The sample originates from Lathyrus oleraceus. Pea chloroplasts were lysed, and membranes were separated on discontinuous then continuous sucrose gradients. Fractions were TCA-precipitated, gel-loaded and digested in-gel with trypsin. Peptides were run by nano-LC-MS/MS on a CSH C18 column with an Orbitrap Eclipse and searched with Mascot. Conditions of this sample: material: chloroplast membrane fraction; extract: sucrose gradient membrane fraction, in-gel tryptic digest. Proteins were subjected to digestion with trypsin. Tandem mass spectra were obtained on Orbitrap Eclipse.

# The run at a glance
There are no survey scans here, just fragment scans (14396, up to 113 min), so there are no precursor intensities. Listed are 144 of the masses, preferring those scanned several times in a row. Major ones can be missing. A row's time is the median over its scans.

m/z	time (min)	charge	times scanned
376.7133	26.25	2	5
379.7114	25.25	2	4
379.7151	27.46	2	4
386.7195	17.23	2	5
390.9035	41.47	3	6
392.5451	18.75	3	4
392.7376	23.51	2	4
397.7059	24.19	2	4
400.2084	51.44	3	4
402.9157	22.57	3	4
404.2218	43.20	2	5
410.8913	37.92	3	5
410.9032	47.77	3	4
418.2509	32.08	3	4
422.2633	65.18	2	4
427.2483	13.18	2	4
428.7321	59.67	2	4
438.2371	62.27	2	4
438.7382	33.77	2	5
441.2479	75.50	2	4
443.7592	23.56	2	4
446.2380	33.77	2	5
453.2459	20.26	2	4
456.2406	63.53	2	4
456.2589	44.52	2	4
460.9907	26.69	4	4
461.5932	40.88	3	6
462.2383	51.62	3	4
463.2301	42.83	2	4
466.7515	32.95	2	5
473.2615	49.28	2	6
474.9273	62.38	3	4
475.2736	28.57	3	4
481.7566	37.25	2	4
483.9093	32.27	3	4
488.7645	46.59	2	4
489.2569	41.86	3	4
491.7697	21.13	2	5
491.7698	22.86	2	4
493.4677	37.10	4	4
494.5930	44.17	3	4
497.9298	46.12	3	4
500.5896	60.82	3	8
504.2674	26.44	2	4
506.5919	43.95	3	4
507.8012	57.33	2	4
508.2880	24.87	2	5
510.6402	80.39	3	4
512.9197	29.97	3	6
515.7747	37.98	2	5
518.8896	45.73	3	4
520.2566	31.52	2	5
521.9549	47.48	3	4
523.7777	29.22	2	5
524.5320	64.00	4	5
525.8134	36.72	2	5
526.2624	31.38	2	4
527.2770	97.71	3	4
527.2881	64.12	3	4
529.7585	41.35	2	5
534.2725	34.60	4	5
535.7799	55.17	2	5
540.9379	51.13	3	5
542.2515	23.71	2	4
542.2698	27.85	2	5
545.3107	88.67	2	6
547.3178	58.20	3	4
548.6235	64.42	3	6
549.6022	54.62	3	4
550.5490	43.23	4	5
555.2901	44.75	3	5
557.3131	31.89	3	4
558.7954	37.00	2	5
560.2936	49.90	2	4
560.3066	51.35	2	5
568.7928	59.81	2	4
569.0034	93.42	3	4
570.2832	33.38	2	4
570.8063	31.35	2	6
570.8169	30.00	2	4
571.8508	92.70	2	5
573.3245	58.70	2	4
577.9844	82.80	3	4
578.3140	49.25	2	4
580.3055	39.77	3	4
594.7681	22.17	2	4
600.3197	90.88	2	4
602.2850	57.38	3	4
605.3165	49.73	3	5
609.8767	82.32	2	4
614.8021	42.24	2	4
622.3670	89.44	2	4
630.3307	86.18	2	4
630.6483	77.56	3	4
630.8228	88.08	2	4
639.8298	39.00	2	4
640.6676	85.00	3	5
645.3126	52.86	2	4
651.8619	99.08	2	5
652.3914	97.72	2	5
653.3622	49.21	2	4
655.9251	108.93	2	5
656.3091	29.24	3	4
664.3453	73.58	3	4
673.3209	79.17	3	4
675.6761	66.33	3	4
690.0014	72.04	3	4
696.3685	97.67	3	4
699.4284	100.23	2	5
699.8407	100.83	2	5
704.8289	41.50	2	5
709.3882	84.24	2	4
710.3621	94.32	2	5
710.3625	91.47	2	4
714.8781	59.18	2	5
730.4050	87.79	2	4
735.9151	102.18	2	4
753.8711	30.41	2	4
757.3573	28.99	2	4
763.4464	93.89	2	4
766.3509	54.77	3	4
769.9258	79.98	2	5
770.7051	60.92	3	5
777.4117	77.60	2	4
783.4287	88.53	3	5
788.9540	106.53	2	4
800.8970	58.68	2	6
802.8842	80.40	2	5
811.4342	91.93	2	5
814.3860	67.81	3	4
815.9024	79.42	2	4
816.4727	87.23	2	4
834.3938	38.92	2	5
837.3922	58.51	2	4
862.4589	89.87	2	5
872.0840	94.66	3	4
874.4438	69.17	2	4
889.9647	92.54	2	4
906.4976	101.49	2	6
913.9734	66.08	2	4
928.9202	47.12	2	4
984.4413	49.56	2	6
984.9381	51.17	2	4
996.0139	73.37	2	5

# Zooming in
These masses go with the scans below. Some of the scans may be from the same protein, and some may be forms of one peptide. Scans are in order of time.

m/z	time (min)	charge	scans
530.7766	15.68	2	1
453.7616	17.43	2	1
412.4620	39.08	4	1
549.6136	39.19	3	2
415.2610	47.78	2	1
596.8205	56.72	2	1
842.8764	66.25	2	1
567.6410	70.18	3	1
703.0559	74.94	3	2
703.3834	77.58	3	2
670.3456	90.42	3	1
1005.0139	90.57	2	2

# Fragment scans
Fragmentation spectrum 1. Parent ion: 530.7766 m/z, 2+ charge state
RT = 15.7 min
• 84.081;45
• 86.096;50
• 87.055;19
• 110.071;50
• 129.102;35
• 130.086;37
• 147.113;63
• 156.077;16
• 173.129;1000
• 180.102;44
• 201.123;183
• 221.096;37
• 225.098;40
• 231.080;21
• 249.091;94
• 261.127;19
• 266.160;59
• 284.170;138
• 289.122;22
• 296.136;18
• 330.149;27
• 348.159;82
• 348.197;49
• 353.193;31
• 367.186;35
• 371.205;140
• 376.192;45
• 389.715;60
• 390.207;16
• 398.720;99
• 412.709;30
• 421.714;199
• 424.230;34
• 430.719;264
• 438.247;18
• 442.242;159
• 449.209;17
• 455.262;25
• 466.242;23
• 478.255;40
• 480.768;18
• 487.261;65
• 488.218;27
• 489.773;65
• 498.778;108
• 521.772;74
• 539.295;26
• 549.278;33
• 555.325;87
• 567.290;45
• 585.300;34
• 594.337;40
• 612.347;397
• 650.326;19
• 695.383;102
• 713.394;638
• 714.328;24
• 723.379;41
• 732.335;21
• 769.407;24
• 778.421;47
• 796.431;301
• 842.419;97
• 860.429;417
ID: SLM[+15.9949]TGLASHK
Confidence in the match: very strong
Protein: Protein NLRC3 (KIW84_023345, A0A9D4YDX6)
Peak identities: 173.129 = a2 | 713.394 = y7 | 860.429 = y8 | 612.347 = y6 | 796.431 = y8-CH4SO | 430.719 = y8 2+ | 421.714 = y8-H2O 2+ | 201.123 = b2 | 442.242 = y4 | 371.205 = y3 | 284.170 = y2 | 498.778 = precursor-CH4SO 2+ | 695.383 = y7-H2O | 398.720 = y8-CH4SO 2+ | 842.419 = y8-H2O | 249.091 = M[+15.9949]T internal | 555.325 = y5 | 348.159 = b3 | 521.772 = precursor-H2O 2+ | 487.261 = y9 2+ | 147.113 = y1 | 266.160 = y2-H2O | 110.071 = immonium H | 86.096 = immonium L/I | 348.197 = y7-H2O 2+ | 84.081 = immonium K-NH3 | 594.337 = y6-H2O | 225.098 = SH internal | 478.255 = y9-H2O 2+ | 130.086 = y1-NH3 | 221.096 = M[+15.9949]T-CO internal | 129.102 = y1-H2O | 424.230 = y4-H2O | 353.193 = y3-H2O | 488.218 = b5-H2O | 330.149 = b3-H2O | 455.262 = y9-CH4SO 2+ | 231.080 = M[+15.9949]T-H2O internal | 261.127 = LM[+15.9949] internal | 296.136 = ASH internal | 449.209 = b4

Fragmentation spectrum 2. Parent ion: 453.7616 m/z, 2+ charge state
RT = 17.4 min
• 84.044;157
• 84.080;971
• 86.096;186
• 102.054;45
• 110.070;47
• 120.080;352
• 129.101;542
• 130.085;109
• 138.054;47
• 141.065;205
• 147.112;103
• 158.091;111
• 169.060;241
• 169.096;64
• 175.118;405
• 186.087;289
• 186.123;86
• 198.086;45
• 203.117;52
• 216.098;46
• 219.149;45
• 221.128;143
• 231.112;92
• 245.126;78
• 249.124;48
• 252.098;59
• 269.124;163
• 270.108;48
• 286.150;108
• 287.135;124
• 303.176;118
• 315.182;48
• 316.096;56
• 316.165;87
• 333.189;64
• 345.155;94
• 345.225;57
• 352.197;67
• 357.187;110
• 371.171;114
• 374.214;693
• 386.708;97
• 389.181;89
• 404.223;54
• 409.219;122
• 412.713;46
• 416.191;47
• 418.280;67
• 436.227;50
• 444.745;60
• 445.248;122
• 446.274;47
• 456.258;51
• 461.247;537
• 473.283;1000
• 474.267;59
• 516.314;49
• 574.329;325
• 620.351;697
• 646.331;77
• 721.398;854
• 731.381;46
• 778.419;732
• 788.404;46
ID: KGFIGAASR
Confidence in the match: very strong
Protein: Uncharacterized protein (KIW84_070013, A0A9D4VEK6)
Peak identities: 84.080 = immonium K-NH3 | 721.398 = y7 | 778.419 = y8 | 461.247 = y5 | 175.118 = y1 | 120.080 = immonium F | 574.329 = b6 | 86.096 = immonium L/I | 445.248 = precursor-NH3 2+ | 158.091 = y1-NH3 | 316.165 = b3-NH3 | 186.123 = b2 | 245.126 = y2-NH3 | 418.280 = a4 | 352.197 = y7-H2O 2+ | 169.096 = b2-NH3 | 333.189 = b3 | 404.223 = y4 | 315.182 = b3-H2O | 446.274 = b4
Looks chimeric with: ANTFVAQR, 2+, precursor 453.74. Ions: 186.087 = b2 | 287.135 = b3 | 303.176 = y2 | 374.214 = y3 | 473.283 = y4 | 620.351 = y5

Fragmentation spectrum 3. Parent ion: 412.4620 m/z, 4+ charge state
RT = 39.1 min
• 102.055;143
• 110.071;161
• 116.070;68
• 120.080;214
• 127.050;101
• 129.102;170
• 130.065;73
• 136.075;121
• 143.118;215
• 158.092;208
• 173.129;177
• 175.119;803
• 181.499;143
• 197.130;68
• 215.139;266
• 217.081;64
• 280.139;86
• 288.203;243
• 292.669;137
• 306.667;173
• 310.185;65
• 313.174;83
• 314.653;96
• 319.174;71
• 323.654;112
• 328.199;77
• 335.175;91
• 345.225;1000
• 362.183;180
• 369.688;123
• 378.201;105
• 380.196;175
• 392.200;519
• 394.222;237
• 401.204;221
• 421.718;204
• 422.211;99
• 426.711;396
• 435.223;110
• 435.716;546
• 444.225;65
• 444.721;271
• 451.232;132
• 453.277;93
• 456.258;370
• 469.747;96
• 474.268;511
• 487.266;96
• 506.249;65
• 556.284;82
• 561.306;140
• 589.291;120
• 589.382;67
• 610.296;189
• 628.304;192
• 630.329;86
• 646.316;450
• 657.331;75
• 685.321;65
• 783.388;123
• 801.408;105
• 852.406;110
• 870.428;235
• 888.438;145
ID: ELHLHGNSIGDEGIR
Confidence in the match: very strong
Protein: Protein NLRC3 (KIW84_023345, A0A9D4YDX6)
Peak identities: 345.225 = y3 | 175.119 = y1 | 435.716 = b8-H2O 2+ | 392.200 = b7-H2O 2+ | 474.268 = y4 | 646.316 = y6 | 456.258 = y4-H2O | 444.721 = b8 2+ | 215.139 = a2 | 288.203 = y2 | 870.428 = b8-H2O | 401.204 = b7 2+ | 158.092 = y1-NH3 | 628.304 = y6-H2O | 362.183 = b3-H2O | 380.196 = b3 | 306.667 = b5-H2O 2+ | 110.071 = immonium H | 888.438 = b8 | 102.055 = a1 | 783.388 = b7-H2O | 589.291 = y5 | 801.408 = b7 | 314.653 = y6-H2O 2+ | 335.175 = b6-H2O 2+ | 630.329 = b5 | 328.199 = y3-NH3

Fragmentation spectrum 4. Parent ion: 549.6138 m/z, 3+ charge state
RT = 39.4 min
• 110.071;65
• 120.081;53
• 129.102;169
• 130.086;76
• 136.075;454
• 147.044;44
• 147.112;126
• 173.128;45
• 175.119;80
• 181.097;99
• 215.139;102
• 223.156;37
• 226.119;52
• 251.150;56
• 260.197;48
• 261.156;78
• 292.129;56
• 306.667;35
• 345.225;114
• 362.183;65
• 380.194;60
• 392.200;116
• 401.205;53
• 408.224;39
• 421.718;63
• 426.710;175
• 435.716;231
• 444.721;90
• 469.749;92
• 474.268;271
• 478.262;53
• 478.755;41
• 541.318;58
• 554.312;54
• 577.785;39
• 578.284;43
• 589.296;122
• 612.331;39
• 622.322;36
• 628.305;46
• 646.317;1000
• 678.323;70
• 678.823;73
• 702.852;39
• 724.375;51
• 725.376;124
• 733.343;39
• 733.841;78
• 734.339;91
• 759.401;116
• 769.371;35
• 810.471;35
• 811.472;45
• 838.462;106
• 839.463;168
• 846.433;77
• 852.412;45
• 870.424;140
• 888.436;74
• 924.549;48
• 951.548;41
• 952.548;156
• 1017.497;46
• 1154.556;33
The same neutral mass as scan 3, at another charge and at about the same time. Recurring here: scan 3's b7 2+, b8, b8 2+, y1, y3, y4, y5 and y6.
ID: ELHLHGNSIGDEGIR
Confidence in the match: very strong
Protein: Protein NLRC3 (KIW84_023345, A0A9D4YDX6)
Peak identities: 646.317 = y6 | 474.268 = y4 | 435.716 = b8-H2O 2+ | 870.424 = b8-H2O | 589.296 = y5 | 392.200 = b7-H2O 2+ | 759.401 = y7 | 345.225 = y3 | 215.139 = a2 | 444.721 = b8 2+ | 175.119 = y1 | 846.433 = y8 | 888.436 = b8 | 110.071 = immonium H | 362.183 = b3-H2O | 380.194 = b3 | 251.150 = LH internal | 401.205 = b7 2+ | 1017.497 = y10 | 628.305 = y6-H2O | 578.284 = b11-H2O 2+ | 577.785 = y11 2+ | 612.331 = b5-H2O | 702.852 = y13 2+ | 223.156 = LH-CO internal | 306.667 = b5-H2O 2+ | 1154.556 = y11

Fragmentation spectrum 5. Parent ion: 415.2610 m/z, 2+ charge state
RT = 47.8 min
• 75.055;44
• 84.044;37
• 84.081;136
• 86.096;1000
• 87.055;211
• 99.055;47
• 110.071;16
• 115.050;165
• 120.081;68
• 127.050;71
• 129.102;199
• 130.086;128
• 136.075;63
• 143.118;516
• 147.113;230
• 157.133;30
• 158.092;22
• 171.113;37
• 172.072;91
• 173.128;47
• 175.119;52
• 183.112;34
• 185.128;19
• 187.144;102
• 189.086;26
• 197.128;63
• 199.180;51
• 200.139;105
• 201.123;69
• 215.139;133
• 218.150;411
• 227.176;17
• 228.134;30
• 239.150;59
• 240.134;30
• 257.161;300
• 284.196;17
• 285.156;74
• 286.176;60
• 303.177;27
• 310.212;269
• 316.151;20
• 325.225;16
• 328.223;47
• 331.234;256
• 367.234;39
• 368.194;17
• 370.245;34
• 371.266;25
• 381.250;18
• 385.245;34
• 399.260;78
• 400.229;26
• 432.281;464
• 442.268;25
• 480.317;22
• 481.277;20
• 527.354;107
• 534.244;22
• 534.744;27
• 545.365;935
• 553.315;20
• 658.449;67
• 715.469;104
ID: GGGILTLAK
Confidence in the match: very strong
Protein: Uncharacterized protein (KIW84_070013, A0A9D4VEK6)
Peak identities: 86.096 = immonium L/I | 545.365 = y5 | 143.118 = GI-CO internal | 432.281 = y4 | 218.150 = y2 | 257.161 = a4 | 310.212 = ILT-H2O internal | 331.234 = y3 | 147.113 = y1 | 87.055 = a2 | 129.102 = y1-H2O | 115.050 = b2 | 84.081 = immonium K-NH3 | 215.139 = LT internal | 130.086 = y1-NH3 | 527.354 = y5-H2O | 200.139 = y2-H2O | 715.469 = y7 | 187.144 = LT-CO internal | 172.072 = b3 | 399.260 = LTLA internal | 285.156 = b4 | 201.123 = y2-NH3 | 658.449 = y6 | 197.128 = LT-H2O internal | 286.176 = TLA internal | 199.180 = IL-CO internal | 328.223 = ILT internal | 171.113 = GI internal | 385.245 = GILT internal | 228.134 = GGI internal | 157.133 = LA-CO internal | 481.277 = b6-H2O | 185.128 = LA internal | 227.176 = IL internal | 284.196 = GIL internal

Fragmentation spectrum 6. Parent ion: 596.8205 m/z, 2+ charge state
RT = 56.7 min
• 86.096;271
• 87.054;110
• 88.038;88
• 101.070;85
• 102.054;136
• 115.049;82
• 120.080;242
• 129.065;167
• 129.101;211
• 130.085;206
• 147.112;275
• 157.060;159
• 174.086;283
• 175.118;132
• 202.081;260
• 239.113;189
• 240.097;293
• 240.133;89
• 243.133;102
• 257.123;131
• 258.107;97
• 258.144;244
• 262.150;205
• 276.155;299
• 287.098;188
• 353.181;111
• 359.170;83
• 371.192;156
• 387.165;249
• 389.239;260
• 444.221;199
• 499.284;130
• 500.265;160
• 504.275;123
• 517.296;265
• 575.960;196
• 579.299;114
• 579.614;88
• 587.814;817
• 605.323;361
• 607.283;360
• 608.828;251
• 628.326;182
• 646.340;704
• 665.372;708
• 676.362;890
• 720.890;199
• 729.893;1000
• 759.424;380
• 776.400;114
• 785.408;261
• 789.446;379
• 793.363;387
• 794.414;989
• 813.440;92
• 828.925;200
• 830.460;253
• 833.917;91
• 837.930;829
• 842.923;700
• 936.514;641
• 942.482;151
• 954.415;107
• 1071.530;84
ID: QQFIATLESR
Confidence in the match: very strong
Protein: Uncharacterized protein (KIW84_070013, A0A9D4VEK6)
Peak identities: 676.362 = y6 | 587.814 = precursor-H2O 2+ | 936.514 = y8 | 789.446 = y7 | 605.323 = y5 | 240.097 = b2-NH3 | 86.096 = immonium L/I | 387.165 = b3-NH3 | 120.080 = immonium F | 262.150 = y2 | 239.113 = b2-H2O | 102.054 = immonium E | 175.118 = y1 | 257.123 = b2 | 504.275 = y4 | 101.070 = a1
Looks chimeric with: NSEELRETAIEQLEK, 3+, precursor 596.97. Ions: 147.112 = y1 | 202.081 = b2 | 276.155 = y2 | 389.239 = y3 | 517.296 = y4 | 646.340 = y5 | 759.424 = y6 | 830.460 = y7

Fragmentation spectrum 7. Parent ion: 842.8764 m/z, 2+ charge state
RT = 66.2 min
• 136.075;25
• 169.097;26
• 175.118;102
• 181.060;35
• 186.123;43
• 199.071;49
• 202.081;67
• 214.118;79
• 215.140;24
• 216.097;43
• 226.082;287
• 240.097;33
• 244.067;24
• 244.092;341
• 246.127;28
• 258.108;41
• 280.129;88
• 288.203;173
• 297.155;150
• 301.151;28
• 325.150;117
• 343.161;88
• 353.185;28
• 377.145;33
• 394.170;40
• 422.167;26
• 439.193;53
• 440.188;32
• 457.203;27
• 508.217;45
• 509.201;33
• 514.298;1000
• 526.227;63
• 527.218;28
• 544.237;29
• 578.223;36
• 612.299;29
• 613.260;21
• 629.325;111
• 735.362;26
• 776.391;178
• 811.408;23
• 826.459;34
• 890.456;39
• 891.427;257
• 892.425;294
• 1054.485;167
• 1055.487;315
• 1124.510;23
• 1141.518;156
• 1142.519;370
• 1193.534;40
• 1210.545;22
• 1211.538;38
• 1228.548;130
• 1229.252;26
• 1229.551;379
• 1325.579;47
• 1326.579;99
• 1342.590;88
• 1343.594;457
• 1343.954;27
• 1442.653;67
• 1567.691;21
ID: ENVNSSYDFDPELR
Confidence in the match: very strong
Protein: Uncharacterized protein (KIW84_070013, A0A9D4VEK6)
Peak identities: 514.298 = y4 | 244.092 = b2 | 226.082 = b2-H2O | 891.427 = y7 | 776.391 = y6 | 288.203 = y2 | 1054.485 = y8 | 1141.518 = y9 | 1228.548 = y10 | 325.150 = b3-H2O | 629.325 = y5 | 175.118 = y1 | 343.161 = b3 | 1342.590 = y11 | 214.118 = NV internal | 202.081 = NS internal | 526.227 = b5-H2O | 439.193 = b4-H2O | 186.123 = NV-CO internal | 216.097 = a2 | 612.299 = y5-NH3 | 544.237 = b5 | 301.151 = VNS internal | 457.203 = b4 | 136.075 = immonium Y | 1210.545 = y10-H2O | 613.260 = b6-H2O

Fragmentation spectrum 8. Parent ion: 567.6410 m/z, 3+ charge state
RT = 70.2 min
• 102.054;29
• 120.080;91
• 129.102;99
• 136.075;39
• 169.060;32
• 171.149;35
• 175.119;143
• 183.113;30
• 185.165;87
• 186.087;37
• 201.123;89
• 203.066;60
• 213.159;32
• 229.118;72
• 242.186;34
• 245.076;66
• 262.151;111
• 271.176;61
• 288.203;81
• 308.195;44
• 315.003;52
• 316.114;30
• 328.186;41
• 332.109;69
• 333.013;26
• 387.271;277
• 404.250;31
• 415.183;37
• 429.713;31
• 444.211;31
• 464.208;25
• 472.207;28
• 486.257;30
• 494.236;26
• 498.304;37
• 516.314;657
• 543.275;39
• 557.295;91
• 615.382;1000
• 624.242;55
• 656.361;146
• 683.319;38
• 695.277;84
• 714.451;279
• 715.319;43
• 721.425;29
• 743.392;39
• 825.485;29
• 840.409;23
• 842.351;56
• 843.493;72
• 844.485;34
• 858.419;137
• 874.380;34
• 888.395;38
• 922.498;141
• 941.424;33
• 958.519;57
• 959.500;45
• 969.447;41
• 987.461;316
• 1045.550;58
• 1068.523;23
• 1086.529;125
ID: LKEDAVSDEVVEVIR
Confidence in the match: strong
Protein: Stress-response A/B barrel domain-containing protein (KIW84_040625, A0A9D4X7K7)
Peak identities: 615.382 = y5 | 516.314 = y4 | 987.461 = b9 | 714.451 = y6 | 387.271 = y3 | 656.361 = b6 | 175.119 = y1 | 858.419 = b8 | 1086.529 = b10 | 557.295 = b5 | 201.123 = EV-CO internal | 185.165 = VI-CO internal | 288.203 = y2 | 843.493 = y7 | 229.118 = EV internal | 332.109 = SDE internal | 245.076 = ED internal | 271.176 = y2-NH3 | 203.066 = SD internal | 1045.550 = y9 | 958.519 = y8 | 308.195 = y5 2+ | 328.186 = EVV internal | 969.447 = b9-H2O | 743.392 = b7 | 415.183 = EDAV internal | 498.304 = y4-H2O | 242.186 = b2 | 213.159 = VI internal | 429.713 = b8 2+ | 444.211 = KEDA internal | 486.257 = b4 | 316.114 = EDA internal | 825.485 = y7-H2O | 102.054 = immonium E | 494.236 = b9 2+ | 1068.523 = b10-H2O | 840.409 = b8-H2O

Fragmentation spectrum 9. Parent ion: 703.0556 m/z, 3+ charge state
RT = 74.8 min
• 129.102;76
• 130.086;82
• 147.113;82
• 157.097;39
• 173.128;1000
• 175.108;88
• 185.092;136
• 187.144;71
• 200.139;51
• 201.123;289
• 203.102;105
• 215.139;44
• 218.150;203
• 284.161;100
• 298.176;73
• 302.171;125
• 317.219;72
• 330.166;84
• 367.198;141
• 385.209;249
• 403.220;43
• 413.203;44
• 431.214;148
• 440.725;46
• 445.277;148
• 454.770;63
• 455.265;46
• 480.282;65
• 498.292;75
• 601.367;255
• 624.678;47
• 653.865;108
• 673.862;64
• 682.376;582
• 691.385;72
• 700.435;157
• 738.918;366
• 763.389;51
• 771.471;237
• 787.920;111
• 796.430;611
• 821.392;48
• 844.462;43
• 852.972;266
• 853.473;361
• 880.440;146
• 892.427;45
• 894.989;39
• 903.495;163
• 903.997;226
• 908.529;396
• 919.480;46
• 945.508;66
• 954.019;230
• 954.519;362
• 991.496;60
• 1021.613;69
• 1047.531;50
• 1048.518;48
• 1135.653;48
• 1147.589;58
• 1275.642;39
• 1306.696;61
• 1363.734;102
ID: SITTLDLGGNNIHAVGVGAVAK
Confidence in the match: very strong
Protein: Protein NLRC3 (KIW84_023345, A0A9D4YDX6)
Peak identities: 173.128 = a2 | 796.430 = y17 2+ | 682.376 = y15 2+ | 908.529 = y10 | 738.918 = y16 2+ | 954.519 = y20 2+ 13C | 853.473 = y18 2+ 13C | 201.123 = b2 | 852.972 = y18 2+ | 601.367 = y7 | 385.209 = b4-H2O | 771.471 = y9 | 954.019 = y20 2+ | 903.997 = y19 2+ 13C | 218.150 = y2 | 903.495 = y19 2+ | 700.435 = y8 | 431.214 = TTLD internal | 445.277 = y5 | 185.092 = TT-H2O internal | 302.171 = b3 | 787.920 = y17-NH3 2+ | 653.865 = y14 2+ | 203.102 = TT internal | 1363.734 = y15 | 284.161 = b3-H2O | 175.108 = TT-CO internal | 330.166 = TLD internal | 147.113 = y1 | 130.086 = y1-NH3 | 129.102 = y1-H2O | 498.292 = b5-H2O | 317.219 = y3 | 187.144 = IT-CO internal | 1021.613 = y11 | 945.508 = b20 2+ | 673.862 = y15-NH3 2+ | 454.770 = y10 2+ | 200.139 = y2-H2O | 1135.653 = y12 | 215.139 = IT internal | 844.462 = y18-NH3 2+ | 403.220 = b4 | 894.989 = y19-NH3 2+ | 157.097 = VG internal

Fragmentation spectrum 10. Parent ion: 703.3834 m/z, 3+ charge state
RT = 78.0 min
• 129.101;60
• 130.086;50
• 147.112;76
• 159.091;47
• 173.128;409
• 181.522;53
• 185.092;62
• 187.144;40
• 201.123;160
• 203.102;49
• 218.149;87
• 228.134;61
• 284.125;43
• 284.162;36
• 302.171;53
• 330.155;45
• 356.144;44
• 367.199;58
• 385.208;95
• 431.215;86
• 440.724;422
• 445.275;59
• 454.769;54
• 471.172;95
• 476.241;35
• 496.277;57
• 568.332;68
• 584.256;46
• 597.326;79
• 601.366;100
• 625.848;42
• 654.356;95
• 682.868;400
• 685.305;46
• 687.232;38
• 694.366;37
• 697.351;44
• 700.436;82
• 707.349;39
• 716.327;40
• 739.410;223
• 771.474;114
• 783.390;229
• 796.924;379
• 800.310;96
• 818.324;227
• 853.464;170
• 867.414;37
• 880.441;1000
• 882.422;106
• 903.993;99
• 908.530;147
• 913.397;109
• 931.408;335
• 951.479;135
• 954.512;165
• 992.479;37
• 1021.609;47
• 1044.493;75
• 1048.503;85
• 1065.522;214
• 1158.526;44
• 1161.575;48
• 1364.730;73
Compared with scan 9, the neutral mass is about 0.98 Da heavier. The peaks in common include that scan's y2, y5, y7, y8, y9, y10, y10 2+ and y11. Moved by the same mass, divided by the ion's charge: scan 9's y14 2+ to 654.356, y15 to 1364.730, y15 2+ to 682.868, y16 2+ to 739.410, y17 2+ to 796.924.
ID: SITTLDLGGN[+0.9840]NIHAVGVGAVAK
Confidence in the match: strong
Other possibilities: SITTLDLGGNN[+0.9840]IHAVGVGAVAK, very weak
Same sequence; the site is what is uncertain.
Protein: Protein NLRC3 (KIW84_023345, A0A9D4YDX6)
Peak identities (best match): 173.128 = a2 | 682.868 = y15 2+ | 796.924 = y17 2+ | 739.410 = y16 2+ | 853.464 = y18 2+ | 954.512 = y20 2+ | 201.123 = b2 | 908.530 = y10 | 771.474 = y9 | 601.366 = y7 | 903.993 = y19 2+ | 385.208 = b4-H2O | 654.356 = y14 2+ | 218.149 = y2 | 431.215 = TTLD internal | 700.436 = y8 | 147.112 = y1 | 1364.730 = y15 | 568.332 = y12 2+ | 185.092 = TT-H2O internal | 228.134 = NI internal | 129.101 = y1-H2O | 445.275 = y5 | 454.769 = y10 2+ | 302.171 = b3 | 130.086 = y1-NH3 | 203.102 = TT internal | 1021.609 = y11 | 625.848 = y13 2+ | 284.162 = b3-H2O

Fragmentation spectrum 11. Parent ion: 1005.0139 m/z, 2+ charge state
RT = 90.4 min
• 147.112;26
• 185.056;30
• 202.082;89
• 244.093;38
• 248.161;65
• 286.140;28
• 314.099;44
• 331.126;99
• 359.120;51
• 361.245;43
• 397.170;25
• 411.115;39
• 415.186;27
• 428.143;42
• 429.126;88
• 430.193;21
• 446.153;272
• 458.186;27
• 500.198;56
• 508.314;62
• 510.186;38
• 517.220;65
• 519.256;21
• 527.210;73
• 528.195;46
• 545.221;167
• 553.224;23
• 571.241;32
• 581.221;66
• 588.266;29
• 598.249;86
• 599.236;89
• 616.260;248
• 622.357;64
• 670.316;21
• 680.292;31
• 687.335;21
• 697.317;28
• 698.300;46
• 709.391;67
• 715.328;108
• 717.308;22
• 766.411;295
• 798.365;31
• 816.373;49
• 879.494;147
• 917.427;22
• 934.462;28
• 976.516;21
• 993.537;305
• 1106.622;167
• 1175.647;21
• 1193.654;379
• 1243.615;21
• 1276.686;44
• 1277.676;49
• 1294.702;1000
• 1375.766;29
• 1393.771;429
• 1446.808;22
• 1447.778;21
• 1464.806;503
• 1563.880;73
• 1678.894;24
ID: SNEDVAVTSLNLGSNFLTK
Confidence in the match: very strong
Protein: Protein NLRC3 (KIW84_023345, A0A9D4YDX6)
Peak identities: 1294.702 = y12 | 1464.806 = y14 | 1393.771 = y13 | 1193.654 = y11 | 993.537 = y9 | 766.411 = y7 | 446.153 = b4 | 616.260 = b6 | 545.221 = b5 | 1106.622 = y10 | 879.494 = y8 | 715.328 = b7 | 331.126 = b3 | 599.236 = b6-NH3 | 202.082 = b2 | 429.126 = b4-NH3 | 598.249 = b6-H2O | 1563.880 = y15 | 527.210 = b5-H2O | 709.391 = y6 | 248.161 = y2 | 622.357 = y5 | 508.314 = y4 | 359.120 = NED internal | 1277.676 = y12-NH3 | 816.373 = b8 | 698.300 = b7-NH3 | 528.195 = b5-NH3 | 1276.686 = y12-H2O | 314.099 = b3-NH3 | 361.245 = y3 | 428.143 = b4-H2O | 244.093 = NE internal | 798.365 = b8-H2O | 185.056 = b2-NH3 | 1375.766 = y13-H2O | 588.266 = a6 | 697.317 = b7-H2O | 286.140 = DVA internal | 415.186 = EDVA internal | 458.186 = NEDV internal | 147.112 = y1 | 1678.894 = y16 | 1446.808 = y14-H2O | 1447.778 = y14-NH3 | 976.516 = y9-NH3 | 1243.615 = b12 | 1175.647 = y11-H2O | 687.335 = a7

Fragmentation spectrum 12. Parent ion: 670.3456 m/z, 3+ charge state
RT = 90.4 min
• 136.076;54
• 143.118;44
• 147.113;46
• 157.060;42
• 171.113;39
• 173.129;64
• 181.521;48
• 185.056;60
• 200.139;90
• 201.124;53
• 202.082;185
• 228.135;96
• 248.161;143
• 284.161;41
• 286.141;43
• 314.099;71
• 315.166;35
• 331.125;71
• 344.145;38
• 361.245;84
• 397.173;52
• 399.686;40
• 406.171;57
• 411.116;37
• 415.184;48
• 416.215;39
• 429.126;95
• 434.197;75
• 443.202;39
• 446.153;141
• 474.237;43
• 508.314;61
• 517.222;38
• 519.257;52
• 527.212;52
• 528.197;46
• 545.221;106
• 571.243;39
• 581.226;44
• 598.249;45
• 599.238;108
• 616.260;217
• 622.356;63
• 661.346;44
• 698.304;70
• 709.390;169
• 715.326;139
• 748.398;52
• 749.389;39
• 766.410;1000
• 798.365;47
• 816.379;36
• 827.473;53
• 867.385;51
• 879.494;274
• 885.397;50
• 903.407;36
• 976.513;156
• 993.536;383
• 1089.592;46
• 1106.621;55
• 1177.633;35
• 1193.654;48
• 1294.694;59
Same neutral mass as scan 11, in a different charge state and at about the same time. The peaks in common include that scan's y5, y6, y7, y8, y9, y10, y11 and y12.
ID: SNEDVAVTSLNLGSNFLTK
Confidence in the match: very strong
Protein: Protein NLRC3 (KIW84_023345, A0A9D4YDX6)
Peak identities: 766.410 = y7 | 993.536 = y9 | 879.494 = y8 | 616.260 = b6 | 202.082 = b2 | 709.390 = y6 | 976.513 = y9-NH3 | 248.161 = y2 | 446.153 = b4 | 715.326 = b7 | 545.221 = b5 | 228.135 = LN internal | 429.126 = b4-NH3 | 200.139 = LN-CO internal | 361.245 = y3 | 314.099 = b3-NH3 | 331.125 = b3 | 698.304 = b7-NH3 | 173.129 = VT-CO internal | 622.356 = y5 | 508.314 = y4 | 185.056 = b2-NH3 | 1294.694 = y12 | 406.171 = GSNF internal | 1106.621 = y10 | 201.124 = VT internal | 748.398 = y7-H2O | 527.212 = b5-H2O | 885.397 = b9-H2O | 415.184 = EDVA internal | 1193.654 = y11 | 798.365 = b8-H2O | 147.113 = y1 | 528.197 = b5-NH3 | 1089.592 = y10-NH3 | 598.249 = b6-H2O | 143.118 = VA-CO internal | 286.141 = DVA internal | 416.215 = TSLN internal | 171.113 = VA internal | 749.389 = y7-NH3 | 517.222 = a5 | 344.145 = EDV internal | 816.379 = b8 | 903.407 = b9 | 315.166 = SLN internal

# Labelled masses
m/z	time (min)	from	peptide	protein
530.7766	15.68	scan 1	SLM[+15.9949]TGLASHK	Protein NLRC3 (A0A9D4YDX6)
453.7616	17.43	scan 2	KGFIGAASR	Uncharacterized protein (A0A9D4VEK6)
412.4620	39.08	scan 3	ELHLHGNSIGDEGIR	Protein NLRC3 (A0A9D4YDX6)
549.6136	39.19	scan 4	ELHLHGNSIGDEGIR	Protein NLRC3 (A0A9D4YDX6)
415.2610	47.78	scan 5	GGGILTLAK	Uncharacterized protein (A0A9D4VEK6)
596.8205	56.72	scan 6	QQFIATLESR	Uncharacterized protein (A0A9D4VEK6)
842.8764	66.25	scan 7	ENVNSSYDFDPELR	Uncharacterized protein (A0A9D4VEK6)
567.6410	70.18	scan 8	LKEDAVSDEVVEVIR	Stress-response A/B barrel domain-containing protein (A0A9D4X7K7)
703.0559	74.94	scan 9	SITTLDLGGNNIHAVGVGAVAK	Protein NLRC3 (A0A9D4YDX6)
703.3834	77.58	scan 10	SITTLDLGGN[+0.9840]NIHAVGVGAVAK (site uncertain)	Protein NLRC3 (A0A9D4YDX6)
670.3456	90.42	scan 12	SNEDVAVTSLNLGSNFLTK	Protein NLRC3 (A0A9D4YDX6)
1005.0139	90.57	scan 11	SNEDVAVTSLNLGSNFLTK	Protein NLRC3 (A0A9D4YDX6)

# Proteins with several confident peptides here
- Scans 1, 3, 4, 9, 10, 11 and 12: 4 peptides of Protein NLRC3 (KIW84_023345, A0A9D4YDX6). These scans cover residues 346-370, 428-449 and 566-584 of its 609 residues.
- Scans 2, 5, 6 and 7: 4 peptides of Uncharacterized protein (KIW84_070013, A0A9D4VEK6). These scans cover residues 57-70, 120-129, 233-241 and 290-298 of its 358 residues.